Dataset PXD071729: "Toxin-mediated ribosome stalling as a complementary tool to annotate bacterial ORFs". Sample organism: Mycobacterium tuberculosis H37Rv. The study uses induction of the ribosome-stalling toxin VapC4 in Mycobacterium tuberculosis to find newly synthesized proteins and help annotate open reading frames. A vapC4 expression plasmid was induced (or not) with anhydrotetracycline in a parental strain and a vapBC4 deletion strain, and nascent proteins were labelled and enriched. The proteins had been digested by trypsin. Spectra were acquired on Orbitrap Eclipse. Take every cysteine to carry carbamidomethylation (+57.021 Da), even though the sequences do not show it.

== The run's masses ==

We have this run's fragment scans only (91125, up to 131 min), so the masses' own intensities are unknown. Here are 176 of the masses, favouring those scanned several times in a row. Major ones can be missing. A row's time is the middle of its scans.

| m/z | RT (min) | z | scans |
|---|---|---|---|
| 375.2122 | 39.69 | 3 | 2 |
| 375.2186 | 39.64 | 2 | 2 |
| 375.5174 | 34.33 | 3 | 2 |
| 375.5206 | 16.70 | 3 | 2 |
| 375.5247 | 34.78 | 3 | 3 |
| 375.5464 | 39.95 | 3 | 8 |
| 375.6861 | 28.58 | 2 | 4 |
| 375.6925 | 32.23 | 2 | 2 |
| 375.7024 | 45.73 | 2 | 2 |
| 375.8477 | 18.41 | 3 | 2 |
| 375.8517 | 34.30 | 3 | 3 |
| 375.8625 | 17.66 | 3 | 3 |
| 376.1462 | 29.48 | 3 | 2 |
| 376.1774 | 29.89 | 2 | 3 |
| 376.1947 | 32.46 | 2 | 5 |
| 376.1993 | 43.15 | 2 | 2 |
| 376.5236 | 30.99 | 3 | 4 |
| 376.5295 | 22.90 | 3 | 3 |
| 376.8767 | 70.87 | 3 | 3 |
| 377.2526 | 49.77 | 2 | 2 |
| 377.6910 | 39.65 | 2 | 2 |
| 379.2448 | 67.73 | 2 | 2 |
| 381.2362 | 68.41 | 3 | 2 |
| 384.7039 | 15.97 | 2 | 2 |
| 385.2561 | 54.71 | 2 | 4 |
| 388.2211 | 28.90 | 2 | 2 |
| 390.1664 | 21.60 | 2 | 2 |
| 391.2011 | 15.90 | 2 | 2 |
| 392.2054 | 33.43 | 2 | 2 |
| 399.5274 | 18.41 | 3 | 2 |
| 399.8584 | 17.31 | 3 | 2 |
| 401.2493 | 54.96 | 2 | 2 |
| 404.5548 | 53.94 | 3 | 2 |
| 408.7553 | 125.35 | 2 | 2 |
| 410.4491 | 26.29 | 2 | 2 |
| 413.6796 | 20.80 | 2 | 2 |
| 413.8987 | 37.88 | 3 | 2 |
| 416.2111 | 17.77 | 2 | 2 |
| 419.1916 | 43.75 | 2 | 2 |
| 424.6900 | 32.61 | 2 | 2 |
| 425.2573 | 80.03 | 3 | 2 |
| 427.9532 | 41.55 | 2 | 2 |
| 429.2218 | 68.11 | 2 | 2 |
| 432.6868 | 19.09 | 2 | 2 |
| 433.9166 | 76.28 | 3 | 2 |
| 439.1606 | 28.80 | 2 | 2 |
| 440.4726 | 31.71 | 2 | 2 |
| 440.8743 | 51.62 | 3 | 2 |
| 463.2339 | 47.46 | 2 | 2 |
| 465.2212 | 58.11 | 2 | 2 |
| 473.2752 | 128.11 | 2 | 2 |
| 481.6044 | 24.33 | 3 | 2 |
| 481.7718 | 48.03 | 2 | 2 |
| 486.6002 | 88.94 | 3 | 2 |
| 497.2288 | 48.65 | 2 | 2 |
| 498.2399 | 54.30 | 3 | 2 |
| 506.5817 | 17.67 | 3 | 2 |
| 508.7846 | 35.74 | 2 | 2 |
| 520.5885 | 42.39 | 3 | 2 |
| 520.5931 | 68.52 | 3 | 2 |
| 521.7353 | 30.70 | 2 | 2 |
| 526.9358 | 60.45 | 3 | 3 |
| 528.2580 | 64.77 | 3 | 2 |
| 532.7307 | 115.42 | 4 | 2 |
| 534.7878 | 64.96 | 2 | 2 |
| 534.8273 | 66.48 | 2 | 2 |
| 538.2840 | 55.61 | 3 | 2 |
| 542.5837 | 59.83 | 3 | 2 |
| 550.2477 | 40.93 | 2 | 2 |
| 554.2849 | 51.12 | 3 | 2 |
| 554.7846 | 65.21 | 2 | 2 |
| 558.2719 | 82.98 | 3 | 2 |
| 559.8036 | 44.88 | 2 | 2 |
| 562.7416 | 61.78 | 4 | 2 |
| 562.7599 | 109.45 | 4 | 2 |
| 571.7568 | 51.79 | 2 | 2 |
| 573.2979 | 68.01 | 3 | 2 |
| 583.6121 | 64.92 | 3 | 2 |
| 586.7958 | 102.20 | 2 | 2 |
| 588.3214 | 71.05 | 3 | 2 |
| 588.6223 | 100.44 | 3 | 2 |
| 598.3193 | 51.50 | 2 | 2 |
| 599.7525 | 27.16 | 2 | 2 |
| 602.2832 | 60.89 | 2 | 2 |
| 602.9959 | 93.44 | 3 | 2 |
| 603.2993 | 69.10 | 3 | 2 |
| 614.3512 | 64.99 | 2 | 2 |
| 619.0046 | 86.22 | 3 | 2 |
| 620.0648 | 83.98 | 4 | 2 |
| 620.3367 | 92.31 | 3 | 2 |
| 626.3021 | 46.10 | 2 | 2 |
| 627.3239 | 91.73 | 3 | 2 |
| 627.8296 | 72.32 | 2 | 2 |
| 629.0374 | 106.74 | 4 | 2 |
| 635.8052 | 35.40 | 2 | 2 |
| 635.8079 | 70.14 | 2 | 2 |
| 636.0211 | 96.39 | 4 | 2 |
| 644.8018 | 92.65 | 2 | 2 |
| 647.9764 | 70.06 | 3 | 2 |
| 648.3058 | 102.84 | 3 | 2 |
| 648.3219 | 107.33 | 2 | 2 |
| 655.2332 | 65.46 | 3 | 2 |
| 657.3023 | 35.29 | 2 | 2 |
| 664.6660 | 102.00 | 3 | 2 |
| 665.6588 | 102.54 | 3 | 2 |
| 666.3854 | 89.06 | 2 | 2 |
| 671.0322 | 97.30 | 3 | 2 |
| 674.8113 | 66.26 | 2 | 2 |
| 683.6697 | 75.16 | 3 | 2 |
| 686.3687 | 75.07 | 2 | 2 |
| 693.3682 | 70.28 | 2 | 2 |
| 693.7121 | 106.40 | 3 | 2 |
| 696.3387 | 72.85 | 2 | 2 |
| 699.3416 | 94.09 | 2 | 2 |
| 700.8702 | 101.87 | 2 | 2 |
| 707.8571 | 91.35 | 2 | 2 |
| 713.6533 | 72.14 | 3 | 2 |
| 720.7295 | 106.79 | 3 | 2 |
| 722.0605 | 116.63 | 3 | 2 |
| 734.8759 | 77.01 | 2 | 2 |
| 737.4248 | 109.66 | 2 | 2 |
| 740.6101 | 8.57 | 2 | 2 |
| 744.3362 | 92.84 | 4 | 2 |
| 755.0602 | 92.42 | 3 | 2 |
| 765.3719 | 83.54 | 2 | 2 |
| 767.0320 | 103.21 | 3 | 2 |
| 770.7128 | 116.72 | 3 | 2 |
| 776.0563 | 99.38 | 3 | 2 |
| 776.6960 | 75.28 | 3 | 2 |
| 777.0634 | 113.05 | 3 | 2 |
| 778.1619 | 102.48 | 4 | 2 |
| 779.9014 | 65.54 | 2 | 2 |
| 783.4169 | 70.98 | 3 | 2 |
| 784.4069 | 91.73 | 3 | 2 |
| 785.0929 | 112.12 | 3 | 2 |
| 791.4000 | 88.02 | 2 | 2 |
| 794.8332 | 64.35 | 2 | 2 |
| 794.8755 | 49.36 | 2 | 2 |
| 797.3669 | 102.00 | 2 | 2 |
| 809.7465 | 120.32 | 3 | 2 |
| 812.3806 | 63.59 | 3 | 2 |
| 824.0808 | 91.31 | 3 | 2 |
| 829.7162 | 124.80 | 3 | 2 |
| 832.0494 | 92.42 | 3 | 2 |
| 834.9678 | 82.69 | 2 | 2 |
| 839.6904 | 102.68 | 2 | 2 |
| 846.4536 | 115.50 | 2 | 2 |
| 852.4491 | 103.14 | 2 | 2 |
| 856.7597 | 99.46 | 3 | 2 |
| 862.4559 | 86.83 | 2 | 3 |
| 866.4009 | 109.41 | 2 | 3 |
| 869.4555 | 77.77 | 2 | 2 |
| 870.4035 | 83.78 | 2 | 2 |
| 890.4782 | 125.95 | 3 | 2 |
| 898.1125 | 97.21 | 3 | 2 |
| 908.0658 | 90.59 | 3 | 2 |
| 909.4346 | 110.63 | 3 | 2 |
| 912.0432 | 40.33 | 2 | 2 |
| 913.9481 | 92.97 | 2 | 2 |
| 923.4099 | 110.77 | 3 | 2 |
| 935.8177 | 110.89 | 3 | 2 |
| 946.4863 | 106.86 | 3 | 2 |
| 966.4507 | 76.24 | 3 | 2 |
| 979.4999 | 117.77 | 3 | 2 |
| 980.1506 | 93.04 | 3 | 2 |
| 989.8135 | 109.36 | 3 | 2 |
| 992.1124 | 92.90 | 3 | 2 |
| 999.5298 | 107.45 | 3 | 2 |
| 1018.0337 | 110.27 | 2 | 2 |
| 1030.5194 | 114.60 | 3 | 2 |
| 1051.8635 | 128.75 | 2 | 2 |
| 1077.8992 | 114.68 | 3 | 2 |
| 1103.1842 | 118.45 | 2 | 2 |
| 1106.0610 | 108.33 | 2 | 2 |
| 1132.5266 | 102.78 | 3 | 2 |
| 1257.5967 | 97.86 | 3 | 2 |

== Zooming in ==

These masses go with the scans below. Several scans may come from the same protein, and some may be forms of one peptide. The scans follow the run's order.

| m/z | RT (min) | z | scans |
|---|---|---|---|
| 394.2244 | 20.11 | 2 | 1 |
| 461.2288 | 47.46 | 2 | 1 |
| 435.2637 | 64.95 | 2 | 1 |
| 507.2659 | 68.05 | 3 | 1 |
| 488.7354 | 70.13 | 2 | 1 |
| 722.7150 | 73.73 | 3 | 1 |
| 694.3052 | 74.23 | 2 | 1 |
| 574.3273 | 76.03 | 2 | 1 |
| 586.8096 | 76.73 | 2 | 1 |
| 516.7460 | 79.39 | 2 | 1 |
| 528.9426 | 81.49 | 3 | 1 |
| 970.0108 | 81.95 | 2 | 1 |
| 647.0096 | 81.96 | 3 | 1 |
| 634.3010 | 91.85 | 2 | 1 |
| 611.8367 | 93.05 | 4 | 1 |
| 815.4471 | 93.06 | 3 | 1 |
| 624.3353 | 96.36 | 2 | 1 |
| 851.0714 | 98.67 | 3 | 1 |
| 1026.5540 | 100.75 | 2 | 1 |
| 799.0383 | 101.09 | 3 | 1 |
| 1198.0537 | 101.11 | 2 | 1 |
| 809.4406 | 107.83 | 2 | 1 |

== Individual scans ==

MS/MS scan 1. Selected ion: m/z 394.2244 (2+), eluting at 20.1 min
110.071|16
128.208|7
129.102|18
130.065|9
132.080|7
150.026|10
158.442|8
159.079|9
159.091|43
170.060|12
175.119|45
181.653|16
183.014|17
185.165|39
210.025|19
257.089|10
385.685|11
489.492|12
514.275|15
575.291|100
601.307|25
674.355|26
Match: unidentified

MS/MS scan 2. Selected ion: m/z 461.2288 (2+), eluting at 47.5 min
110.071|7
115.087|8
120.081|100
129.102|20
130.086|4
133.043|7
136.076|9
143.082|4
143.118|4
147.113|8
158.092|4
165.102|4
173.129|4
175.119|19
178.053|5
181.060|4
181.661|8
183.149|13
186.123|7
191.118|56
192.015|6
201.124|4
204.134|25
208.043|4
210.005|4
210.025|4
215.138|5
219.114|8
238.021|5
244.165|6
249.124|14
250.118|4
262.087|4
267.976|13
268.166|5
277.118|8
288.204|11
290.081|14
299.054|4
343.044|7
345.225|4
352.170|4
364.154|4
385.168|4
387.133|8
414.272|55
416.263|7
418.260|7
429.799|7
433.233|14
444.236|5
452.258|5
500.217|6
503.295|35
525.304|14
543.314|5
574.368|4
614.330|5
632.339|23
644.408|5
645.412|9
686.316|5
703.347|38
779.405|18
Match: AFCEPIGK
Probability: 99%
Fragment matches:
110.071|7 [n/a]
115.087|8 [n/a]
120.081|100 [immonium F]
129.102|20 [y1-H2O]
130.086|4 [y1-NH3]
133.043|7 [immonium C(cam)]
136.076|9 [n/a]
143.082|4 [n/a]
143.118|4 [n/a]
147.113|8 [y1]
158.092|4 [n/a]
165.102|4 [n/a]
173.129|4 [n/a]
175.119|19 [n/a]
178.053|5 [n/a]
181.060|4 [n/a]
181.661|8 [n/a]
183.149|13 [n/a]
186.123|7 [y2-H2O]
191.118|56 [a2]
192.015|6 [n/a]
201.124|4 [n/a]
204.134|25 [y2]
208.043|4 [n/a]
210.005|4 [n/a]
210.025|4 [n/a]
215.138|5 [n/a]
219.114|8 [b2]
238.021|5 [n/a]
244.165|6 [n/a]
249.124|14 [n/a]
250.118|4 [n/a]
262.087|4 [internal-CE-CO]
267.976|13 [n/a]
268.166|5 [internal-PIG]
277.118|8 [n/a]
288.204|11 [n/a]
290.081|14 [internal-CE]
299.054|4 [n/a]
343.044|7 [n/a]
345.225|4 [n/a]
352.170|4 [n/a]
364.154|4 [n/a]
385.168|4 [n/a]
387.133|8 [internal-CEP]
414.272|55 [y4]
416.263|7 [n/a]
418.260|7 [n/a]
429.799|7 [n/a]
433.233|14 [n/a]
444.236|5 [n/a]
452.258|5 [n/a]
500.217|6 [internal-CEPI]
503.295|35 [n/a]
525.304|14 [y5-H2O]
543.314|5 [y5]
574.368|4 [n/a]
614.330|5 [n/a]
632.339|23 [n/a]
644.408|5 [n/a]
645.412|9 [n/a]
686.316|5 [y6-NH3]
703.347|38 [y6]
779.405|18 [n/a]

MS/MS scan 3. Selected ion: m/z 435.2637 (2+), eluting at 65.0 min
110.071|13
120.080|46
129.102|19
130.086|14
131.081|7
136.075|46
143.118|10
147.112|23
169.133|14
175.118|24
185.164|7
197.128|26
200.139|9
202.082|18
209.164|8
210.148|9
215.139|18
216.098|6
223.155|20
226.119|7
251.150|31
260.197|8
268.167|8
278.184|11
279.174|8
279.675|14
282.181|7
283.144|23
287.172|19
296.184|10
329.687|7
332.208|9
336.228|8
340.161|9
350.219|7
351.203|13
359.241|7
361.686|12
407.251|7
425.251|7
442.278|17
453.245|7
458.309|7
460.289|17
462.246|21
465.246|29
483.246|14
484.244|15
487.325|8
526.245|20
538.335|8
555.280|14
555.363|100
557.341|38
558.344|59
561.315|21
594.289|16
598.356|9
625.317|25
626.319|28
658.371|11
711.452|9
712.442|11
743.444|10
Match: SAGVIPGLR
Probability: 99%
Fragment matches:
110.071|13 [n/a]
120.080|46 [n/a]
129.102|19 [n/a]
130.086|14 [n/a]
131.081|7 [a2]
136.075|46 [n/a]
143.118|10 [n/a]
147.112|23 [n/a]
169.133|14 [n/a]
175.118|24 [y1]
185.164|7 [n/a]
197.128|26 [n/a]
200.139|9 [n/a]
202.082|18 [n/a]
209.164|8 [n/a]
210.148|9 [n/a]
215.139|18 [n/a]
216.098|6 [b3]
223.155|20 [n/a]
226.119|7 [n/a]
251.150|31 [n/a]
260.197|8 [n/a]
268.167|8 [n/a]
278.184|11 [y5^2+]
279.174|8 [n/a]
279.675|14 [n/a]
282.181|7 [n/a]
283.144|23 [n/a]
287.172|19 [n/a]
296.184|10 [n/a]
329.687|7 [n/a]
332.208|9 [n/a]
336.228|8 [n/a]
340.161|9 [n/a]
350.219|7 [n/a]
351.203|13 [n/a]
359.241|7 [n/a]
361.686|12 [n/a]
407.251|7 [n/a]
425.251|7 [y4-NH3]
442.278|17 [y4]
453.245|7 [n/a]
458.309|7 [n/a]
460.289|17 [n/a]
462.246|21 [n/a]
465.246|29 [n/a]
483.246|14 [n/a]
484.244|15 [n/a]
487.325|8 [n/a]
526.245|20 [n/a]
538.335|8 [y5-NH3]
555.280|14 [n/a]
555.363|100 [y5]
557.341|38 [n/a]
558.344|59 [n/a]
561.315|21 [n/a]
594.289|16 [n/a]
598.356|9 [n/a]
625.317|25 [n/a]
626.319|28 [n/a]
658.371|11 [n/a]
711.452|9 [y7]
712.442|11 [n/a]
743.444|10 [n/a]
Further peaks fit a co-eluting peptide: HLVDEPQNLIK, 3+, precursor 435.91. Ions: y1 147.112, b2 251.150, y2 260.197, b3 350.219, b4 465.246, y4 487.325, b5 594.289

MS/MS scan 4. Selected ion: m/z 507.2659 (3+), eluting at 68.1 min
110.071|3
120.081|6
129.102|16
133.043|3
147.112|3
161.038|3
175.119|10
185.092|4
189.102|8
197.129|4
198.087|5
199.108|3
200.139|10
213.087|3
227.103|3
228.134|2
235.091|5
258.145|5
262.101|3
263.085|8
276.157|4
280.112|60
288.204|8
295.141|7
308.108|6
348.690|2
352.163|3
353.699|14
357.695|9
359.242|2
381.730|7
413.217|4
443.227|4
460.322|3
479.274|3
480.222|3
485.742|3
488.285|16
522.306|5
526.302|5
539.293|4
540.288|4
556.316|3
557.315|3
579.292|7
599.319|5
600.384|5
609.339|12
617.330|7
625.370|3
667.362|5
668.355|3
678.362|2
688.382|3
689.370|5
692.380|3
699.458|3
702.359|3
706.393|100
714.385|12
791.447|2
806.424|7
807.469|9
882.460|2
Match: NIVHDINPEAEIR
Probability: 99%
Fragment matches:
110.071|3 [immonium H]
120.081|6 [n/a]
129.102|16 [n/a]
133.043|3 [n/a]
147.112|3 [n/a]
161.038|3 [n/a]
175.119|10 [y1]
185.092|4 [n/a]
189.102|8 [n/a]
197.129|4 [n/a]
198.087|5 [n/a]
199.108|3 [n/a]
200.139|10 [a2]
213.087|3 [n/a]
227.103|3 [n/a]
228.134|2 [b2]
235.091|5 [n/a]
258.145|5 [n/a]
262.101|3 [n/a]
263.085|8 [n/a]
276.157|4 [n/a]
280.112|60 [n/a]
288.204|8 [y2]
295.141|7 [n/a]
308.108|6 [n/a]
348.690|2 [y6-H2O^2+]
352.163|3 [internal-VHD]
353.699|14 [n/a]
357.695|9 [y6^2+]
359.242|2 [n/a]
381.730|7 [n/a]
413.217|4 [n/a]
443.227|4 [b8-H2O^2+]
460.322|3 [n/a]
479.274|3 [n/a]
480.222|3 [internal-HDIN]
485.742|3 [n/a]
488.285|16 [y4]
522.306|5 [n/a]
526.302|5 [n/a]
539.293|4 [n/a]
540.288|4 [n/a]
556.316|3 [n/a]
557.315|3 [n/a]
579.292|7 [b5]
599.319|5 [y5-H2O]
600.384|5 [n/a]
609.339|12 [n/a]
617.330|7 [y5]
625.370|3 [n/a]
667.362|5 [n/a]
668.355|3 [n/a]
678.362|2 [n/a]
688.382|3 [n/a]
689.370|5 [n/a]
692.380|3 [b6]
699.458|3 [n/a]
702.359|3 [n/a]
706.393|100 [n/a]
714.385|12 [y6]
791.447|2 [n/a]
806.424|7 [b7]
807.469|9 [n/a]
882.460|2 [n/a]

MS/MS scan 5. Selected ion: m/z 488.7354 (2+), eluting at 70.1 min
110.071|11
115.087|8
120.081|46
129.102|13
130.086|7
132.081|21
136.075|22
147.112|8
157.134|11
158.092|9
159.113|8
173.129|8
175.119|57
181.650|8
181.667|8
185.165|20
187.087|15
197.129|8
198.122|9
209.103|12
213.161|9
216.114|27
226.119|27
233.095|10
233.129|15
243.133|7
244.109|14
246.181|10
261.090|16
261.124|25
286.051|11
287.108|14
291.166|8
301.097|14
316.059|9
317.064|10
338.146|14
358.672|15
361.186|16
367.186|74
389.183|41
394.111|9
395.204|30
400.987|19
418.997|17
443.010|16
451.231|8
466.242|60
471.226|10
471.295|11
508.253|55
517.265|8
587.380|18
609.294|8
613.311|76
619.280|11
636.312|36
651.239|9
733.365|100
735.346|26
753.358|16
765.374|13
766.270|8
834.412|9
Match: GWPQFADR
Probability: 99%
Fragment matches:
110.071|11 [n/a]
115.087|8 [n/a]
120.081|46 [immonium F]
129.102|13 [n/a]
130.086|7 [n/a]
132.081|21 [n/a]
136.075|22 [n/a]
147.112|8 [n/a]
157.134|11 [n/a]
158.092|9 [y1-NH3]
159.113|8 [n/a]
173.129|8 [n/a]
175.119|57 [y1]
181.650|8 [n/a]
181.667|8 [n/a]
185.165|20 [n/a]
187.087|15 [n/a]
197.129|8 [n/a]
198.122|9 [n/a]
209.103|12 [n/a]
213.161|9 [n/a]
216.114|27 [a2]
226.119|27 [n/a]
233.095|10 [n/a]
233.129|15 [n/a]
243.133|7 [n/a]
244.109|14 [b2]
246.181|10 [n/a]
261.090|16 [n/a]
261.124|25 [n/a]
286.051|11 [n/a]
287.108|14 [n/a]
291.166|8 [n/a]
301.097|14 [n/a]
316.059|9 [n/a]
317.064|10 [n/a]
338.146|14 [n/a]
358.672|15 [y6-NH3^2+]
361.186|16 [y3]
367.186|74 [y6^2+]
389.183|41 [n/a]
394.111|9 [n/a]
395.204|30 [n/a]
400.987|19 [n/a]
418.997|17 [n/a]
443.010|16 [n/a]
451.231|8 [n/a]
466.242|60 [n/a]
471.226|10 [n/a]
471.295|11 [n/a]
508.253|55 [y4]
517.265|8 [n/a]
587.380|18 [n/a]
609.294|8 [n/a]
613.311|76 [n/a]
619.280|11 [y5-NH3]
636.312|36 [y5]
651.239|9 [n/a]
733.365|100 [y6]
735.346|26 [n/a]
753.358|16 [n/a]
765.374|13 [n/a]
766.270|8 [n/a]
834.412|9 [n/a]
Further peaks fit a co-eluting peptide: AHELSAGSVFAGYR, 3+, precursor 488.91. Ions: b2 209.103, b3 338.146, y3 395.204, b4 451.231, y4 466.242, y5 613.311, b8 753.358

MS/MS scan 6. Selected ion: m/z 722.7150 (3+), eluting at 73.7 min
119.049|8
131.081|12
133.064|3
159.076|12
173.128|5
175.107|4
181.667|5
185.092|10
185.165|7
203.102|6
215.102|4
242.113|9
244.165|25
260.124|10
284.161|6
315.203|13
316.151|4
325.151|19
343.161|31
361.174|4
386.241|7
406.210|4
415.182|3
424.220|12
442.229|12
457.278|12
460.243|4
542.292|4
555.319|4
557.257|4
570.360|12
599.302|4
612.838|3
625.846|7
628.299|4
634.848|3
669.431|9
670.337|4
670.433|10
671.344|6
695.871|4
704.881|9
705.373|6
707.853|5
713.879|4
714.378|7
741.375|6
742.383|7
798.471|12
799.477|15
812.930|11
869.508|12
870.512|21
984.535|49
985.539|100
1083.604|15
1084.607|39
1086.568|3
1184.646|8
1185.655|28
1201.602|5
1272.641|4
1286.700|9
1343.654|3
Match: VISNGAPLAAAN[Deamidated]GVHTFATTPR
Probability: 65%
Fragment matches:
119.049|8 [n/a]
131.081|12 [n/a]
133.064|3 [n/a]
159.076|12 [n/a]
173.128|5 [n/a]
175.107|4 [n/a]
181.667|5 [n/a]
185.092|10 [n/a]
185.165|7 [a2]
203.102|6 [n/a]
215.102|4 [n/a]
242.113|9 [n/a]
244.165|25 [n/a]
260.124|10 [n/a]
284.161|6 [n/a]
315.203|13 [n/a]
316.151|4 [n/a]
325.151|19 [n/a]
343.161|31 [n/a]
361.174|4 [n/a]
386.241|7 [n/a]
406.210|4 [n/a]
415.182|3 [n/a]
424.220|12 [n/a]
442.229|12 [n/a]
457.278|12 [n/a]
460.243|4 [n/a]
542.292|4 [b6]
555.319|4 [n/a]
557.257|4 [n/a]
570.360|12 [n/a]
599.302|4 [n/a]
612.838|3 [n/a]
625.846|7 [n/a]
628.299|4 [y12-NH3^2+]
634.848|3 [n/a]
669.431|9 [n/a]
670.337|4 [n/a]
670.433|10 [n/a]
671.344|6 [n/a]
695.871|4 [n/a]
704.881|9 [n/a]
705.373|6 [n/a]
707.853|5 [y14^2+]
713.879|4 [n/a]
714.378|7 [n/a]
741.375|6 [n/a]
742.383|7 [n/a]
798.471|12 [n/a]
799.477|15 [n/a]
812.930|11 [y16^2+]
869.508|12 [n/a]
870.512|21 [n/a]
984.535|49 [n/a]
985.539|100 [n/a]
1083.604|15 [n/a]
1084.607|39 [n/a]
1086.568|3 [y10]
1184.646|8 [n/a]
1185.655|28 [n/a]
1201.602|5 [y11]
1272.641|4 [y12]
1286.700|9 [n/a]
1343.654|3 [y13]

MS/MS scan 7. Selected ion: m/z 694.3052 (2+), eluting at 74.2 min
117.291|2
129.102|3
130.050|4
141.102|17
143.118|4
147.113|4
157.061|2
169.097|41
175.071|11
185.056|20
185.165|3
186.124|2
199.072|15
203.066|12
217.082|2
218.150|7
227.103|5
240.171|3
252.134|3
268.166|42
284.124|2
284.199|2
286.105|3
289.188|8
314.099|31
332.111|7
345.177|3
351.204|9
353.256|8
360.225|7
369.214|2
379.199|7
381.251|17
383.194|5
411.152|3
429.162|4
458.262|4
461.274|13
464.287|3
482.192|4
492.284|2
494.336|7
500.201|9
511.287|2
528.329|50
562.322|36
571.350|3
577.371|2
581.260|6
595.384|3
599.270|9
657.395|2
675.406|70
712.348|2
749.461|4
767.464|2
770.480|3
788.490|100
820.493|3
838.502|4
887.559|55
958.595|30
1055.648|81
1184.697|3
Match: M[Oxidation]FACFDQPDLK
Probability: 60%
Fragment matches:
117.291|2 [n/a]
129.102|3 [y1-H2O]
130.050|4 [n/a]
141.102|17 [n/a]
143.118|4 [n/a]
147.113|4 [y1]
157.061|2 [n/a]
169.097|41 [n/a]
175.071|11 [n/a]
185.056|20 [n/a]
185.165|3 [n/a]
186.124|2 [n/a]
199.072|15 [n/a]
203.066|12 [n/a]
217.082|2 [n/a]
218.150|7 [n/a]
227.103|5 [n/a]
240.171|3 [n/a]
252.134|3 [n/a]
268.166|42 [n/a]
284.124|2 [n/a]
284.199|2 [n/a]
286.105|3 [n/a]
289.188|8 [n/a]
314.099|31 [n/a]
332.111|7 [n/a]
345.177|3 [n/a]
351.204|9 [n/a]
353.256|8 [n/a]
360.225|7 [n/a]
369.214|2 [n/a]
379.199|7 [n/a]
381.251|17 [n/a]
383.194|5 [n/a]
411.152|3 [n/a]
429.162|4 [n/a]
458.262|4 [n/a]
461.274|13 [n/a]
464.287|3 [n/a]
482.192|4 [n/a]
492.284|2 [n/a]
494.336|7 [n/a]
500.201|9 [n/a]
511.287|2 [n/a]
528.329|50 [n/a]
562.322|36 [n/a]
571.350|3 [n/a]
577.371|2 [n/a]
581.260|6 [n/a]
595.384|3 [n/a]
599.270|9 [n/a]
657.395|2 [n/a]
675.406|70 [n/a]
712.348|2 [n/a]
749.461|4 [n/a]
767.464|2 [n/a]
770.480|3 [n/a]
788.490|100 [n/a]
820.493|3 [n/a]
838.502|4 [n/a]
887.559|55 [n/a]
958.595|30 [n/a]
1055.648|81 [n/a]
1184.697|3 [n/a]
Further peaks fit a co-eluting peptide: DSEPAVILTTAAAK, 2+, precursor 693.87. Ions: b2 203.066, y2 218.150, y3 289.188, b3 332.111, y4 360.225, b4 429.162, y5 461.274, b5 500.201, y6 562.322, b6 599.270, y7 675.406, b7 712.348, y8 788.490, y9 887.559, y10 958.595, y11 1055.648, y12 1184.697

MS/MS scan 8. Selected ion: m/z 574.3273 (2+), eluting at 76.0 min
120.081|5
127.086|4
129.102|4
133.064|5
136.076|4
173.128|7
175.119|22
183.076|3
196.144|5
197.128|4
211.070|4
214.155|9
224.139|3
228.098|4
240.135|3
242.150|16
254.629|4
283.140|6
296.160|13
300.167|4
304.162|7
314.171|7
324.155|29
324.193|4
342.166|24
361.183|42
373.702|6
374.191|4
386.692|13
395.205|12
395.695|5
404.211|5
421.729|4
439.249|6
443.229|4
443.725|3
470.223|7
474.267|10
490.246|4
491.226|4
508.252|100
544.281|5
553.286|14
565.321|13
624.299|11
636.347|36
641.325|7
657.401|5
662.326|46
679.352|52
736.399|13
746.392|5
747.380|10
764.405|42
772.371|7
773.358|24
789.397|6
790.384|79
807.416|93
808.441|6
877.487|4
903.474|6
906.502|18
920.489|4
Match: QLVAYVGLER
Probability: 90%
Fragment matches:
120.081|5 [n/a]
127.086|4 [n/a]
129.102|4 [n/a]
133.064|5 [n/a]
136.076|4 [immonium Y]
173.128|7 [n/a]
175.119|22 [y1]
183.076|3 [n/a]
196.144|5 [n/a]
197.128|4 [n/a]
211.070|4 [n/a]
214.155|9 [a2]
224.139|3 [b2-H2O]
228.098|4 [n/a]
240.135|3 [n/a]
242.150|16 [b2]
254.629|4 [n/a]
283.140|6 [n/a]
296.160|13 [n/a]
300.167|4 [n/a]
304.162|7 [y2]
314.171|7 [n/a]
324.155|29 [n/a]
324.193|4 [b3-NH3]
342.166|24 [n/a]
361.183|42 [n/a]
373.702|6 [n/a]
374.191|4 [n/a]
386.692|13 [n/a]
395.205|12 [n/a]
395.695|5 [n/a]
404.211|5 [n/a]
421.729|4 [n/a]
439.249|6 [n/a]
443.229|4 [n/a]
443.725|3 [n/a]
470.223|7 [n/a]
474.267|10 [y4]
490.246|4 [n/a]
491.226|4 [n/a]
508.252|100 [n/a]
544.281|5 [n/a]
553.286|14 [n/a]
565.321|13 [prec-H2O^2+]
624.299|11 [n/a]
636.347|36 [n/a]
641.325|7 [n/a]
657.401|5 [n/a]
662.326|46 [n/a]
679.352|52 [n/a]
736.399|13 [y6]
746.392|5 [n/a]
747.380|10 [n/a]
764.405|42 [n/a]
772.371|7 [n/a]
773.358|24 [n/a]
789.397|6 [n/a]
790.384|79 [n/a]
807.416|93 [n/a]
808.441|6 [n/a]
877.487|4 [n/a]
903.474|6 [n/a]
906.502|18 [y8]
920.489|4 [n/a]

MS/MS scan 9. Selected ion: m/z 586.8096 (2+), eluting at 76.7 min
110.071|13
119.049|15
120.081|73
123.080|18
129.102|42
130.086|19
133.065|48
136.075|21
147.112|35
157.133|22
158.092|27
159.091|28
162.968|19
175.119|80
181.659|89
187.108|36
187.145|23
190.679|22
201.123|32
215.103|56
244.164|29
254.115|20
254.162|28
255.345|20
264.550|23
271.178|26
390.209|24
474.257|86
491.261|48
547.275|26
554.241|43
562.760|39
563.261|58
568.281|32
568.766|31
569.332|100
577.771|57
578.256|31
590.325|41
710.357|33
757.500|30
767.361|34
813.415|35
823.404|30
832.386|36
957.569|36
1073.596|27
Match: unknown

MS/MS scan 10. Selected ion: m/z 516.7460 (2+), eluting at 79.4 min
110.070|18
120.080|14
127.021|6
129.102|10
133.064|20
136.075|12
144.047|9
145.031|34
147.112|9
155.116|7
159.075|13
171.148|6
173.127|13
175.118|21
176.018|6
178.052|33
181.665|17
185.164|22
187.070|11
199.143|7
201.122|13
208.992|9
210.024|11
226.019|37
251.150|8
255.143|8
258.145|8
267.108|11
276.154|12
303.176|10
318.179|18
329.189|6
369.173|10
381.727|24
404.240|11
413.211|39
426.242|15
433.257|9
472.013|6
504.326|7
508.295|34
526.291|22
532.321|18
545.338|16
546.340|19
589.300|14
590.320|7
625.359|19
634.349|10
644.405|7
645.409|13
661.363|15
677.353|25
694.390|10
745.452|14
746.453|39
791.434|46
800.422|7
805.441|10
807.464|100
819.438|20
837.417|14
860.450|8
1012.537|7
Match: unidentified

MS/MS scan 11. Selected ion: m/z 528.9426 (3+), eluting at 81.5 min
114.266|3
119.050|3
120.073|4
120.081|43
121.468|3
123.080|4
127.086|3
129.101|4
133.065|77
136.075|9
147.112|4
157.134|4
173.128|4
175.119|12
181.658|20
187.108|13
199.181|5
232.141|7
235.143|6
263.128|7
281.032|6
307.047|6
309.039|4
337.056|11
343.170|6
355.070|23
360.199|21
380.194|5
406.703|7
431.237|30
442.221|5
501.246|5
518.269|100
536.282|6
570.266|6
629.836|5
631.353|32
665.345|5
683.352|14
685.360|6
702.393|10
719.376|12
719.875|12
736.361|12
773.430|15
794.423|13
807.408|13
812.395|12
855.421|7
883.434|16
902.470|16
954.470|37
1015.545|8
Match: FGVEHLEAALSAQGR
Probability: 99%
Fragment matches:
114.266|3 [n/a]
119.050|3 [n/a]
120.073|4 [n/a]
120.081|43 [immonium F]
121.468|3 [n/a]
123.080|4 [n/a]
127.086|3 [n/a]
129.101|4 [n/a]
133.065|77 [n/a]
136.075|9 [n/a]
147.112|4 [n/a]
157.134|4 [n/a]
173.128|4 [n/a]
175.119|12 [y1]
181.658|20 [n/a]
187.108|13 [n/a]
199.181|5 [n/a]
232.141|7 [y2]
235.143|6 [n/a]
263.128|7 [n/a]
281.032|6 [n/a]
307.047|6 [n/a]
309.039|4 [n/a]
337.056|11 [n/a]
343.170|6 [y3-NH3]
355.070|23 [n/a]
360.199|21 [y3]
380.194|5 [internal-EHL]
406.703|7 [b7^2+]
431.237|30 [y4]
442.221|5 [b8^2+]
501.246|5 [y5-NH3]
518.269|100 [y5]
536.282|6 [n/a]
570.266|6 [b5]
629.836|5 [n/a]
631.353|32 [y6]
665.345|5 [b6-H2O]
683.352|14 [b6]
685.360|6 [y7-NH3]
702.393|10 [y7]
719.376|12 [y14^2+]
719.875|12 [y14^2+ 13C]
736.361|12 [n/a]
773.430|15 [y8]
794.423|13 [n/a]
807.408|13 [n/a]
812.395|12 [b7]
855.421|7 [n/a]
883.434|16 [b8]
902.470|16 [y9]
954.470|37 [b9]
1015.545|8 [y10]

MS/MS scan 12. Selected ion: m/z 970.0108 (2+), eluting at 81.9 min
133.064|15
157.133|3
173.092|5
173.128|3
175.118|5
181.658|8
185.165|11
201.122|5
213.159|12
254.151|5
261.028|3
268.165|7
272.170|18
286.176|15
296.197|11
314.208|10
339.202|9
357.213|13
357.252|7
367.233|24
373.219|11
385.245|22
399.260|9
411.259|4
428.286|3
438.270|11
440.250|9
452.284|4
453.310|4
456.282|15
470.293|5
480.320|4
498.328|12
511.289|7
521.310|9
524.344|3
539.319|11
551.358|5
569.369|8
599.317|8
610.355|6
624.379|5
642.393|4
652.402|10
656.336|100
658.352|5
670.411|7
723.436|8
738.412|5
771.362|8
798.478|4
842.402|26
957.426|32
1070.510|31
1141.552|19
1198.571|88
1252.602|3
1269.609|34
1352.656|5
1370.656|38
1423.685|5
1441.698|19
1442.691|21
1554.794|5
Match: IVTALATAGAIDADGPETPR
Probability: 99%
Fragment matches:
133.064|15 [n/a]
157.133|3 [n/a]
173.092|5 [internal-TA]
173.128|3 [internal-VT-CO]
175.118|5 [y1]
181.658|8 [n/a]
185.165|11 [a2]
201.122|5 [internal-VT]
213.159|12 [b2]
254.151|5 [n/a]
261.028|3 [n/a]
268.165|7 [internal-TAL-H2O]
272.170|18 [y2]
286.176|15 [internal-TAL]
296.197|11 [b3-H2O]
314.208|10 [b3]
339.202|9 [n/a]
357.213|13 [internal-TALA]
357.252|7 [a4]
367.233|24 [b4-H2O]
373.219|11 [y3]
385.245|22 [b4]
399.260|9 [n/a]
411.259|4 [n/a]
428.286|3 [n/a]
438.270|11 [n/a]
440.250|9 [n/a]
452.284|4 [n/a]
453.310|4 [n/a]
456.282|15 [n/a]
470.293|5 [n/a]
480.320|4 [b5-H2O]
498.328|12 [b5]
511.289|7 [n/a]
521.310|9 [n/a]
524.344|3 [n/a]
539.319|11 [n/a]
551.358|5 [b6-H2O]
569.369|8 [b6]
599.317|8 [y5]
610.355|6 [n/a]
624.379|5 [n/a]
642.393|4 [n/a]
652.402|10 [b7-H2O]
656.336|100 [y6]
658.352|5 [n/a]
670.411|7 [b7]
723.436|8 [b8-H2O]
738.412|5 [n/a]
771.362|8 [y7]
798.478|4 [b9]
842.402|26 [y8]
957.426|32 [y9]
1070.510|31 [y10]
1141.552|19 [y11]
1198.571|88 [y12]
1252.602|3 [n/a]
1269.609|34 [y13]
1352.656|5 [y14-H2O]
1370.656|38 [y14]
1423.685|5 [y15-H2O]
1441.698|19 [y15]
1442.691|21 [y15 13C]
1554.794|5 [y16]

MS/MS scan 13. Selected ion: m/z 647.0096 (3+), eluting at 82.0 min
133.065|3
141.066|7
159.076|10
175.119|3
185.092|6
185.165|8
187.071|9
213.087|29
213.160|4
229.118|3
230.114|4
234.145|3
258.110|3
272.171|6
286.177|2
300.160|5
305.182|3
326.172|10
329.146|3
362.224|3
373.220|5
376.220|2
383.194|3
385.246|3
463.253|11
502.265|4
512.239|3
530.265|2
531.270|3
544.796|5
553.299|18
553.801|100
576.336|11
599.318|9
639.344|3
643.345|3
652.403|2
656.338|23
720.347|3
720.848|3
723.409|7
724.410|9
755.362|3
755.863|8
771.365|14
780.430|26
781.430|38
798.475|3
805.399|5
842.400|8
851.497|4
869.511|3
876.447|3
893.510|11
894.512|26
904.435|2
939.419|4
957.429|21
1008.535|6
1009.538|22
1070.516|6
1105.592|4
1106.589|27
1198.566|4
Same neutral mass as scan 12, in a different charge state and at about the same time. Shared peaks include that scan's y3, y5, y6, y7, y8, y9, y10 and y12.
Match: IVTALATAGAIDADGPETPR
Probability: 99%
Fragment matches:
133.065|3 [n/a]
141.066|7 [n/a]
159.076|10 [n/a]
175.119|3 [y1]
185.092|6 [n/a]
185.165|8 [a2]
187.071|9 [n/a]
213.087|29 [n/a]
213.160|4 [b2]
229.118|3 [n/a]
230.114|4 [internal-TAG]
234.145|3 [n/a]
258.110|3 [n/a]
272.171|6 [y2]
286.177|2 [internal-TAL]
300.160|5 [y5^2+]
305.182|3 [n/a]
326.172|10 [n/a]
329.146|3 [n/a]
362.224|3 [n/a]
373.220|5 [y3]
376.220|2 [n/a]
383.194|3 [n/a]
385.246|3 [b4]
463.253|11 [n/a]
502.265|4 [y4]
512.239|3 [n/a]
530.265|2 [n/a]
531.270|3 [n/a]
544.796|5 [n/a]
553.299|18 [n/a]
553.801|100 [n/a]
576.336|11 [n/a]
599.318|9 [y5]
639.344|3 [n/a]
643.345|3 [n/a]
652.403|2 [b7-H2O]
656.338|23 [y6]
720.347|3 [n/a]
720.848|3 [n/a]
723.409|7 [n/a]
724.410|9 [n/a]
755.362|3 [n/a]
755.863|8 [n/a]
771.365|14 [y7]
780.430|26 [n/a]
781.430|38 [n/a]
798.475|3 [b9]
805.399|5 [n/a]
842.400|8 [y8]
851.497|4 [b10-H2O]
869.511|3 [b10]
876.447|3 [n/a]
893.510|11 [n/a]
894.512|26 [n/a]
904.435|2 [n/a]
939.419|4 [y9-H2O]
957.429|21 [y9]
1008.535|6 [n/a]
1009.538|22 [n/a]
1070.516|6 [y10]
1105.592|4 [n/a]
1106.589|27 [n/a]
1198.566|4 [y12]
Further peaks fit a co-eluting peptide: GEPDLGFISAASK, 2+, precursor 646.33. Ions: b2 187.071, y2 234.145, y3 305.182, y4 376.220, y5 463.253, b5 512.239, y6 576.336, y7 723.409, y8 780.430, y9 893.510, y10 1008.535, y11 1105.592

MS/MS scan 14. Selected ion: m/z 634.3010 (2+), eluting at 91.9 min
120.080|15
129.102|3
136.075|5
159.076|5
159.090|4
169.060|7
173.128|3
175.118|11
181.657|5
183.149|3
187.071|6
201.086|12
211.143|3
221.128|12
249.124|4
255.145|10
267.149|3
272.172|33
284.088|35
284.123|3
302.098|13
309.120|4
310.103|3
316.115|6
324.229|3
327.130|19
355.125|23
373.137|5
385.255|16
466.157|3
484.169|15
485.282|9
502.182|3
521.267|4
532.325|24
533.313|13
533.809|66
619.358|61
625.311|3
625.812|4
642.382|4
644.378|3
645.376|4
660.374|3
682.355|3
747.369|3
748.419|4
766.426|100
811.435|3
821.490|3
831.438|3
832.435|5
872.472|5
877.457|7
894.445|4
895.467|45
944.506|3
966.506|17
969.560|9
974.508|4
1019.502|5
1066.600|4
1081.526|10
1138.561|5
Match: EGDAEFSFLPR
Probability: 99%
Fragment matches:
120.080|15 [immonium F]
129.102|3 [n/a]
136.075|5 [n/a]
159.076|5 [a2]
159.090|4 [n/a]
169.060|7 [b2-H2O]
173.128|3 [n/a]
175.118|11 [y1]
181.657|5 [n/a]
183.149|3 [internal-LP-CO]
187.071|6 [b2]
201.086|12 [internal-AE]
211.143|3 [internal-LP]
221.128|12 [n/a]
249.124|4 [n/a]
255.145|10 [y2-NH3]
267.149|3 [n/a]
272.172|33 [y2]
284.088|35 [b3-H2O]
284.123|3 [n/a]
302.098|13 [b3]
309.120|4 [n/a]
310.103|3 [n/a]
316.115|6 [internal-DAE]
324.229|3 [n/a]
327.130|19 [n/a]
355.125|23 [b4-H2O]
373.137|5 [b4]
385.255|16 [y3]
466.157|3 [n/a]
484.169|15 [b5-H2O]
485.282|9 [n/a]
502.182|3 [b5]
521.267|4 [n/a]
532.325|24 [y4]
533.313|13 [n/a]
533.809|66 [n/a]
619.358|61 [y5]
625.311|3 [n/a]
625.812|4 [n/a]
642.382|4 [n/a]
644.378|3 [n/a]
645.376|4 [n/a]
660.374|3 [n/a]
682.355|3 [n/a]
747.369|3 [n/a]
748.419|4 [y6-H2O]
766.426|100 [y6]
811.435|3 [n/a]
821.490|3 [n/a]
831.438|3 [n/a]
832.435|5 [n/a]
872.472|5 [n/a]
877.457|7 [y7-H2O]
894.445|4 [n/a]
895.467|45 [y7]
944.506|3 [n/a]
966.506|17 [y8]
969.560|9 [n/a]
974.508|4 [n/a]
1019.502|5 [n/a]
1066.600|4 [n/a]
1081.526|10 [y9]
1138.561|5 [y10]

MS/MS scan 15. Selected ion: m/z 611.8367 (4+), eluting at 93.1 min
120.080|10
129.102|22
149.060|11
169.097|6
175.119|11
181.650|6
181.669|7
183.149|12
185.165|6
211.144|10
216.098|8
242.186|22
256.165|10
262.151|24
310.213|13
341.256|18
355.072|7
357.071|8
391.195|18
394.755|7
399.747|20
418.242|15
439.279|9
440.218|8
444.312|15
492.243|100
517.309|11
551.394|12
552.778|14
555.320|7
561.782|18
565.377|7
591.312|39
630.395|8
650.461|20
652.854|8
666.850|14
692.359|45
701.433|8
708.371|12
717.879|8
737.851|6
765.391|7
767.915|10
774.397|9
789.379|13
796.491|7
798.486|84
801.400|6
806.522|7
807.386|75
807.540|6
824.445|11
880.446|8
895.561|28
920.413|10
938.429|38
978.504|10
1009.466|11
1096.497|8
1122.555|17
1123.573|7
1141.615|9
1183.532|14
Match: VHREELDVSGPITNVPALVGVSR
Probability: 99%
Fragment matches:
120.080|10 [n/a]
129.102|22 [n/a]
149.060|11 [n/a]
169.097|6 [n/a]
175.119|11 [y1]
181.650|6 [n/a]
181.669|7 [n/a]
183.149|12 [n/a]
185.165|6 [n/a]
211.144|10 [n/a]
216.098|8 [n/a]
242.186|22 [n/a]
256.165|10 [internal-VGV]
262.151|24 [y2]
310.213|13 [n/a]
341.256|18 [n/a]
355.072|7 [n/a]
357.071|8 [n/a]
391.195|18 [n/a]
394.755|7 [n/a]
399.747|20 [y8^2+]
418.242|15 [y4]
439.279|9 [n/a]
440.218|8 [b7^2+]
444.312|15 [n/a]
492.243|100 [n/a]
517.309|11 [y5]
551.394|12 [n/a]
552.778|14 [b10-H2O^2+]
555.320|7 [n/a]
561.782|18 [b10^2+]
565.377|7 [n/a]
591.312|39 [n/a]
630.395|8 [y6]
650.461|20 [n/a]
652.854|8 [n/a]
666.850|14 [b12^2+]
692.359|45 [n/a]
701.433|8 [y7]
708.371|12 [b13-H2O^2+]
717.879|8 [n/a]
737.851|6 [n/a]
765.391|7 [b14-H2O^2+]
767.915|10 [n/a]
774.397|9 [b14^2+]
789.379|13 [n/a]
796.491|7 [n/a]
798.486|84 [y8]
801.400|6 [n/a]
806.522|7 [n/a]
807.386|75 [n/a]
807.540|6 [n/a]
824.445|11 [n/a]
880.446|8 [n/a]
895.561|28 [n/a]
920.413|10 [n/a]
938.429|38 [n/a]
978.504|10 [b8]
1009.466|11 [n/a]
1096.497|8 [n/a]
1122.555|17 [b10]
1123.573|7 [n/a]
1141.615|9 [n/a]
1183.532|14 [n/a]
Further peaks fit a co-eluting peptide: LKVPLVSSAMDTVTESR, 3+, precursor 611.67. Ions: b2 242.186, b3 341.256, y3 391.195, y4 492.243, b5 551.394, y5 591.312, b6 650.461, y6 692.359, y7 807.386, b9 895.561, y8 938.429, y9 1009.466, y10 1096.497, y11 1183.532

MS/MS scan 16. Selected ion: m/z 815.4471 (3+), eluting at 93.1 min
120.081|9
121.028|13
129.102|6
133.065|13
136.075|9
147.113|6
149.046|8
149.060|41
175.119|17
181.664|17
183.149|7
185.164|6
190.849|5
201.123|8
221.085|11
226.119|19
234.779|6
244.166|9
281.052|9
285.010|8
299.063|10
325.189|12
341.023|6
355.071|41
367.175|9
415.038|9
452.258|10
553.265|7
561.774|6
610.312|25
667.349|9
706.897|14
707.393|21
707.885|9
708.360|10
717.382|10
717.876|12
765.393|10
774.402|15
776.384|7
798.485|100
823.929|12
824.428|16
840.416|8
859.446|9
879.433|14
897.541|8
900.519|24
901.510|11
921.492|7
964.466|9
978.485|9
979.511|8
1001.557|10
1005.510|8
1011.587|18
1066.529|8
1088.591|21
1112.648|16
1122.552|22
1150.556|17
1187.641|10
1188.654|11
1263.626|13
The same neutral mass as scan 15, in a different charge state and at about the same time. The peaks in common include scan 15's b8, b10, b10^2+, b14^2+, y1 and y8.
Match: VHREELDVSGPITNVPALVGVSR
Probability: 90%
Fragment matches:
120.081|9 [n/a]
121.028|13 [n/a]
129.102|6 [n/a]
133.065|13 [n/a]
136.075|9 [n/a]
147.113|6 [n/a]
149.046|8 [n/a]
149.060|41 [n/a]
175.119|17 [y1]
181.664|17 [n/a]
183.149|7 [n/a]
185.164|6 [n/a]
190.849|5 [n/a]
201.123|8 [n/a]
221.085|11 [n/a]
226.119|19 [n/a]
234.779|6 [n/a]
244.166|9 [n/a]
281.052|9 [n/a]
285.010|8 [n/a]
299.063|10 [n/a]
325.189|12 [n/a]
341.023|6 [n/a]
355.071|41 [n/a]
367.175|9 [n/a]
415.038|9 [n/a]
452.258|10 [n/a]
553.265|7 [b10-NH3^2+]
561.774|6 [b10^2+]
610.312|25 [b11^2+]
667.349|9 [n/a]
706.897|14 [n/a]
707.393|21 [n/a]
707.885|9 [n/a]
708.360|10 [b13-H2O^2+]
717.382|10 [b13^2+]
717.876|12 [n/a]
765.393|10 [b14-H2O^2+]
774.402|15 [b14^2+]
776.384|7 [n/a]
798.485|100 [y8]
823.929|12 [b15^2+]
824.428|16 [b15^2+ 13C]
840.416|8 [n/a]
859.446|9 [n/a]
879.433|14 [b7]
897.541|8 [y9]
900.519|24 [n/a]
901.510|11 [n/a]
921.492|7 [n/a]
964.466|9 [n/a]
978.485|9 [b8]
979.511|8 [n/a]
1001.557|10 [n/a]
1005.510|8 [n/a]
1011.587|18 [y10]
1066.529|8 [n/a]
1088.591|21 [n/a]
1112.648|16 [y11]
1122.552|22 [b10]
1150.556|17 [n/a]
1187.641|10 [n/a]
1188.654|11 [n/a]
1263.626|13 [n/a]

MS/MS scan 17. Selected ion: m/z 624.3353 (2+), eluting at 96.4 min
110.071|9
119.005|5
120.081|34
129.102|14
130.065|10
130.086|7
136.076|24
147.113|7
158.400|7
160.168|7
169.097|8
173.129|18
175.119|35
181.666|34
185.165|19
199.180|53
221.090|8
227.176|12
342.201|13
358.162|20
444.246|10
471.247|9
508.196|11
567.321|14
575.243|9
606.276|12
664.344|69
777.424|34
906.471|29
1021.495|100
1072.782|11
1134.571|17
Match: LLDELGLW[Trp->Kynurenin]ER
Probability: 85%
Fragment matches:
110.071|9 [n/a]
119.005|5 [n/a]
120.081|34 [n/a]
129.102|14 [n/a]
130.065|10 [n/a]
130.086|7 [n/a]
136.076|24 [n/a]
147.113|7 [n/a]
158.400|7 [n/a]
160.168|7 [n/a]
169.097|8 [n/a]
173.129|18 [n/a]
175.119|35 [y1]
181.666|34 [n/a]
185.165|19 [n/a]
199.180|53 [a2]
221.090|8 [n/a]
227.176|12 [b2]
342.201|13 [b3]
358.162|20 [internal-LDE]
444.246|10 [n/a]
471.247|9 [b4]
508.196|11 [n/a]
567.321|14 [n/a]
575.243|9 [n/a]
606.276|12 [n/a]
664.344|69 [y5]
777.424|34 [y6]
906.471|29 [y7]
1021.495|100 [y8]
1072.782|11 [n/a]
1134.571|17 [y9]

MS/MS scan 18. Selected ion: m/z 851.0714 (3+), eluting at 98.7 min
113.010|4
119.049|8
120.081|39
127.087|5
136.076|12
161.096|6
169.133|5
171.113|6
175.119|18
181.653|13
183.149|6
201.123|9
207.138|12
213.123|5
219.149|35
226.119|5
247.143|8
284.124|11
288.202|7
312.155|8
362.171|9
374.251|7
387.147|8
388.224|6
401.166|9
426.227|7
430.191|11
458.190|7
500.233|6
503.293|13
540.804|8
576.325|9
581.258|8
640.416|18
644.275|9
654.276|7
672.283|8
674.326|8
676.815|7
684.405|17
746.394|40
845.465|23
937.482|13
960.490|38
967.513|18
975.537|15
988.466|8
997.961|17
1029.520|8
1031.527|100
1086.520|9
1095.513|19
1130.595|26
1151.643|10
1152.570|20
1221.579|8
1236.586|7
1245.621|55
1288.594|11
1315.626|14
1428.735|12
Match: FVDPVDGETYLYSQFETADAKR
Probability: 90%
Fragment matches:
113.010|4 [n/a]
119.049|8 [n/a]
120.081|39 [immonium F]
127.087|5 [n/a]
136.076|12 [immonium Y]
161.096|6 [n/a]
169.133|5 [n/a]
171.113|6 [n/a]
175.119|18 [y1]
181.653|13 [n/a]
183.149|6 [n/a]
201.123|9 [n/a]
207.138|12 [n/a]
213.123|5 [n/a]
219.149|35 [a2]
226.119|5 [n/a]
247.143|8 [b2]
284.124|11 [n/a]
288.202|7 [n/a]
312.155|8 [internal-VDP]
362.171|9 [b3]
374.251|7 [y3]
387.147|8 [n/a]
388.224|6 [n/a]
401.166|9 [internal-VDGE]
426.227|7 [n/a]
430.191|11 [n/a]
458.190|7 [n/a]
500.233|6 [n/a]
503.293|13 [n/a]
540.804|8 [n/a]
576.325|9 [n/a]
581.258|8 [n/a]
640.416|18 [n/a]
644.275|9 [n/a]
654.276|7 [n/a]
672.283|8 [n/a]
674.326|8 [n/a]
676.815|7 [n/a]
684.405|17 [n/a]
746.394|40 [n/a]
845.465|23 [n/a]
937.482|13 [y8]
960.490|38 [n/a]
967.513|18 [n/a]
975.537|15 [n/a]
988.466|8 [y17-H2O^2+]
997.961|17 [n/a]
1029.520|8 [n/a]
1031.527|100 [n/a]
1086.520|9 [y19-H2O^2+]
1095.513|19 [y19^2+]
1130.595|26 [n/a]
1151.643|10 [n/a]
1152.570|20 [y10]
1221.579|8 [n/a]
1236.586|7 [b11]
1245.621|55 [n/a]
1288.594|11 [n/a]
1315.626|14 [y11]
1428.735|12 [y12]
Further peaks fit a co-eluting peptide: GDDGLDVADVGWSLAGR, 2+, precursor 851.91. Ions: b5 458.190, y5 503.293, b7 672.283, y7 746.394, y8 845.465, y9 960.490, y10 1031.527, y11 1130.595, y12 1245.621

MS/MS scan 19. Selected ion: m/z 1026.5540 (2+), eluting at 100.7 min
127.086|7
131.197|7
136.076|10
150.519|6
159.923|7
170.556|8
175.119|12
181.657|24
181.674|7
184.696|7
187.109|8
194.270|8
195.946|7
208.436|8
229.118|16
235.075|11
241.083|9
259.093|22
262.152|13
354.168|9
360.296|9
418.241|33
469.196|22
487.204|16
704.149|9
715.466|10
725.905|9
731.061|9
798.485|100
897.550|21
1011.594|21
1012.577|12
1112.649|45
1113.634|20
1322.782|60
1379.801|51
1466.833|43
Against scan 15, the neutral mass is about 392.22 Da lighter. The peaks in common include scan 15's y1, y2, y4 and y8.
Match: EELDVSGPITNVPALVGVSR
Probability: 99%
Fragment matches:
127.086|7 [n/a]
131.197|7 [n/a]
136.076|10 [n/a]
150.519|6 [n/a]
159.923|7 [n/a]
170.556|8 [n/a]
175.119|12 [y1]
181.657|24 [n/a]
181.674|7 [n/a]
184.696|7 [n/a]
187.109|8 [internal-VS]
194.270|8 [n/a]
195.946|7 [n/a]
208.436|8 [n/a]
229.118|16 [internal-LD]
235.075|11 [n/a]
241.083|9 [b2-H2O]
259.093|22 [b2]
262.152|13 [y2]
354.168|9 [b3-H2O]
360.296|9 [n/a]
418.241|33 [y4]
469.196|22 [b4-H2O]
487.204|16 [b4]
704.149|9 [n/a]
715.466|10 [n/a]
725.905|9 [n/a]
731.061|9 [n/a]
798.485|100 [y8]
897.550|21 [y9]
1011.594|21 [y10]
1012.577|12 [n/a]
1112.649|45 [y11]
1113.634|20 [n/a]
1322.782|60 [y13]
1379.801|51 [y14]
1466.833|43 [y15]

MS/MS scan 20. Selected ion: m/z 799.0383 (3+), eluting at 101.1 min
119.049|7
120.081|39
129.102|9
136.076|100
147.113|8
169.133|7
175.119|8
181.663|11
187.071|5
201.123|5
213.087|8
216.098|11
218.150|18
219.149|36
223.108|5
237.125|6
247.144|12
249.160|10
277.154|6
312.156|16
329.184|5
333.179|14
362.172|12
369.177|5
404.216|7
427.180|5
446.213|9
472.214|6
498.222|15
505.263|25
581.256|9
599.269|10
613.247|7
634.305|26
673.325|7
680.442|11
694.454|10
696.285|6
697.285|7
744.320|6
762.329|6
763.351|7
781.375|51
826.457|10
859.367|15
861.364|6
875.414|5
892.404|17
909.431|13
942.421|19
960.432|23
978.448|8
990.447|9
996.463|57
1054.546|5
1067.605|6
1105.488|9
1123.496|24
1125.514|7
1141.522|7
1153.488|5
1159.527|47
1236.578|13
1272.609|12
Relative to scan 18, the neutral mass is about 156.10 Da lighter. The peaks in common include that scan's b2, b3 and b11. Shifted by that mass: scan 18's y3 to 218.150 (y2 here), y8 to 781.375 (y7 here), y10 to 996.463 (y9 here), y11 to 1159.527 (y10 here), y12 to 1272.609 (y11 here).
Match: FVDPVDGETYLYSQFETADAK
Probability: 99%
Fragment matches:
119.049|7 [n/a]
120.081|39 [immonium F]
129.102|9 [y1-H2O]
136.076|100 [immonium Y]
147.113|8 [y1]
169.133|7 [n/a]
175.119|8 [n/a]
181.663|11 [n/a]
187.071|5 [internal-GE]
201.123|5 [y2-NH3]
213.087|8 [internal-DP]
216.098|11 [internal-SQ]
218.150|18 [y2]
219.149|36 [a2]
223.108|5 [n/a]
237.125|6 [n/a]
247.144|12 [b2]
249.160|10 [internal-YL-CO]
277.154|6 [internal-YL]
312.156|16 [internal-VDP]
329.184|5 [n/a]
333.179|14 [y3]
362.172|12 [b3]
369.177|5 [internal-PVDG]
404.216|7 [y4]
427.180|5 [internal-DPVD]
446.213|9 [y8-H2O^2+]
472.214|6 [n/a]
498.222|15 [internal-PVDGE]
505.263|25 [y5]
581.256|9 [n/a]
599.269|10 [internal-PVDGET]
613.247|7 [n/a]
634.305|26 [y6]
673.325|7 [b6]
680.442|11 [n/a]
694.454|10 [n/a]
696.285|6 [n/a]
697.285|7 [n/a]
744.320|6 [n/a]
762.329|6 [n/a]
763.351|7 [n/a]
781.375|51 [y7]
826.457|10 [n/a]
859.367|15 [n/a]
861.364|6 [n/a]
875.414|5 [n/a]
892.404|17 [y8-NH3]
909.431|13 [y8]
942.421|19 [b9-H2O]
960.432|23 [b9]
978.448|8 [y9-H2O]
990.447|9 [n/a]
996.463|57 [y9]
1054.546|5 [n/a]
1067.605|6 [n/a]
1105.488|9 [b10-H2O]
1123.496|24 [b10]
1125.514|7 [n/a]
1141.522|7 [y10-H2O]
1153.488|5 [n/a]
1159.527|47 [y10]
1236.578|13 [b11]
1272.609|12 [y11]

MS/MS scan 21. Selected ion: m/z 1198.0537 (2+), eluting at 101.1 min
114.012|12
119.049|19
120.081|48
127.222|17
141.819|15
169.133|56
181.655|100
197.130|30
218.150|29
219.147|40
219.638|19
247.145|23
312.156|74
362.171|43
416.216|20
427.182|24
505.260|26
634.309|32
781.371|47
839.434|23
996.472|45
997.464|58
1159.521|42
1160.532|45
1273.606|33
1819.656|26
Same neutral mass as scan 20, in a different charge state and at about the same time. The peaks in common include scan 20's b2, b3, y2, y5, y6, y7, y9 and y10.
Match: FVDPVDGETYLYSQFETADAK
Probability: 90%
Fragment matches:
114.012|12 [n/a]
119.049|19 [n/a]
120.081|48 [immonium F]
127.222|17 [n/a]
141.819|15 [n/a]
169.133|56 [n/a]
181.655|100 [n/a]
197.130|30 [n/a]
218.150|29 [y2]
219.147|40 [a2]
219.638|19 [n/a]
247.145|23 [b2]
312.156|74 [internal-VDP]
362.171|43 [b3]
416.216|20 [n/a]
427.182|24 [internal-DPVD]
505.260|26 [y5]
634.309|32 [y6]
781.371|47 [y7]
839.434|23 [n/a]
996.472|45 [y9]
997.464|58 [n/a]
1159.521|42 [y10]
1160.532|45 [y10 13C]
1273.606|33 [n/a]
1819.656|26 [n/a]

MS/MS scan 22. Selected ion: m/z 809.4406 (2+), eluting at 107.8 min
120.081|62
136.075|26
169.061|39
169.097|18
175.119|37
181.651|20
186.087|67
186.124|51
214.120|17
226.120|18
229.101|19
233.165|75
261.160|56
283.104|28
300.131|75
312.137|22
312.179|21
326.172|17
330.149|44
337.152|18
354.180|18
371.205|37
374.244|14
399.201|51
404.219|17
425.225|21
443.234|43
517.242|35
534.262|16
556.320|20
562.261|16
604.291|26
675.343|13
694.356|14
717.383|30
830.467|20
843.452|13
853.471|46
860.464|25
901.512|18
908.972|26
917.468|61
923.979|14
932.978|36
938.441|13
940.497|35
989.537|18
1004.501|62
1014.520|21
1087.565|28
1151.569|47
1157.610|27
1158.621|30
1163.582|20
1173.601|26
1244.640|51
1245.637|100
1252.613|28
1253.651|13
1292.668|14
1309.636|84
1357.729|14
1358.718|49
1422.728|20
Match: LFIADDLLLAEAEGK
Probability: 99%
Fragment matches:
120.081|62 [immonium F]
136.075|26 [n/a]
169.061|39 [n/a]
169.097|18 [n/a]
175.119|37 [n/a]
181.651|20 [n/a]
186.087|67 [n/a]
186.124|51 [y2-H2O]
214.120|17 [n/a]
226.120|18 [n/a]
229.101|19 [n/a]
233.165|75 [a2]
261.160|56 [b2]
283.104|28 [n/a]
300.131|75 [n/a]
312.137|22 [n/a]
312.179|21 [n/a]
326.172|17 [n/a]
330.149|44 [n/a]
337.152|18 [n/a]
354.180|18 [n/a]
371.205|37 [n/a]
374.244|14 [b3]
399.201|51 [n/a]
404.219|17 [y4]
425.225|21 [n/a]
443.234|43 [n/a]
517.242|35 [n/a]
534.262|16 [n/a]
556.320|20 [n/a]
562.261|16 [n/a]
604.291|26 [y6]
675.343|13 [b6]
694.356|14 [n/a]
717.383|30 [y7]
830.467|20 [y8]
843.452|13 [n/a]
853.471|46 [n/a]
860.464|25 [n/a]
901.512|18 [b8]
908.972|26 [n/a]
917.468|61 [n/a]
923.979|14 [n/a]
932.978|36 [n/a]
938.441|13 [n/a]
940.497|35 [n/a]
989.537|18 [n/a]
1004.501|62 [n/a]
1014.520|21 [n/a]
1087.565|28 [n/a]
1151.569|47 [n/a]
1157.610|27 [n/a]
1158.621|30 [n/a]
1163.582|20 [n/a]
1173.601|26 [y11]
1244.640|51 [y12]
1245.637|100 [n/a]
1252.613|28 [n/a]
1253.651|13 [n/a]
1292.668|14 [n/a]
1309.636|84 [n/a]
1357.729|14 [y13]
1358.718|49 [n/a]
1422.728|20 [n/a]
Further peaks fit a co-eluting peptide: GQNVYPMTLLGTFSPYM[Oxidation]VVHR, 3+, precursor 809.41. Ions: y1 175.119, b2 186.087, b3 300.131, y2 312.179, b4 399.201, b5 562.261, y7 917.468, y8 1004.501, y9 1151.569, y10 1252.613, y11 1309.636, y12 1422.728

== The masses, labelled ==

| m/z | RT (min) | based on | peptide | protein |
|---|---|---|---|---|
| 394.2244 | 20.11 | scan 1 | no label | - |
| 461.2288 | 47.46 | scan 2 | AFCEPIGK | moeW |
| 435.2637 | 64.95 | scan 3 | SAGVIPGLR | moeW |
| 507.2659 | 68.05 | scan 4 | NIVHDINPEAEIR | moeW |
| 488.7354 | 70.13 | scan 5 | GWPQFADR | pepN |
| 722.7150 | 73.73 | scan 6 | VISNGAPLAAAN[Deamidated]GVHTFATTPR (uncertain) | pepN, if the peptide is right |
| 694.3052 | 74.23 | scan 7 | M[Oxidation]FACFDQPDLK (uncertain) | pepN, if the peptide is right |
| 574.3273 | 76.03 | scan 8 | QLVAYVGLER | pepN |
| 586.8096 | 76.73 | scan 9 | no label | - |
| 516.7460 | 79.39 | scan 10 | no label | - |
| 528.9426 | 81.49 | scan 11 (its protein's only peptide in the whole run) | FGVEHLEAALSAQGR | Possible resolvase (I6WZS4) (rests on one peptide) |
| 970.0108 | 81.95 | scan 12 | IVTALATAGAIDADGPETPR | pepN |
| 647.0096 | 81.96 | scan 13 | IVTALATAGAIDADGPETPR | pepN |
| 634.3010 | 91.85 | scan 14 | EGDAEFSFLPR | Probable oxidoreductase (O65936) |
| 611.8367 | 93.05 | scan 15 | VHREELDVSGPITNVPALVGVSR | pepN |
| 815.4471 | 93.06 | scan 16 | VHREELDVSGPITNVPALVGVSR | pepN |
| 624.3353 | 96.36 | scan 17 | LLDELGLW[Trp->Kynurenin]ER | Probable oxidoreductase (O65936) |
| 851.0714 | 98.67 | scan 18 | FVDPVDGETYLYSQFETADAKR | pepN |
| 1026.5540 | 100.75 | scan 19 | EELDVSGPITNVPALVGVSR | pepN |
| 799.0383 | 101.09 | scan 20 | FVDPVDGETYLYSQFETADAK | pepN |
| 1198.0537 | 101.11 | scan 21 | FVDPVDGETYLYSQFETADAK | pepN |
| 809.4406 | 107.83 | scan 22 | LFIADDLLLAEAEGK | lppW |

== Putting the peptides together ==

- Scans 2, 3 and 4: 3 peptides of Possible molybdopterin biosynthesis protein MoeW (moeW, P95234). These scans cover residues 103-123 and 302-310 of its 318 residues.
- Scans 5, 8, 12, 13, 15, 16, 18, 19, 20 and 21: 7 peptides of Aminopeptidase N (pepN, L7N655). These scans cover residues 116-137, 394-403, 506-528, 629-636 and 697-716 of its 861 residues. Scans 6 and 7 may belong here too.
- Scans 14 and 17: 2 peptides of Probable oxidoreductase (Rv1751, O65936). These scans cover residues 103-112 and 242-252 of its 460 residues.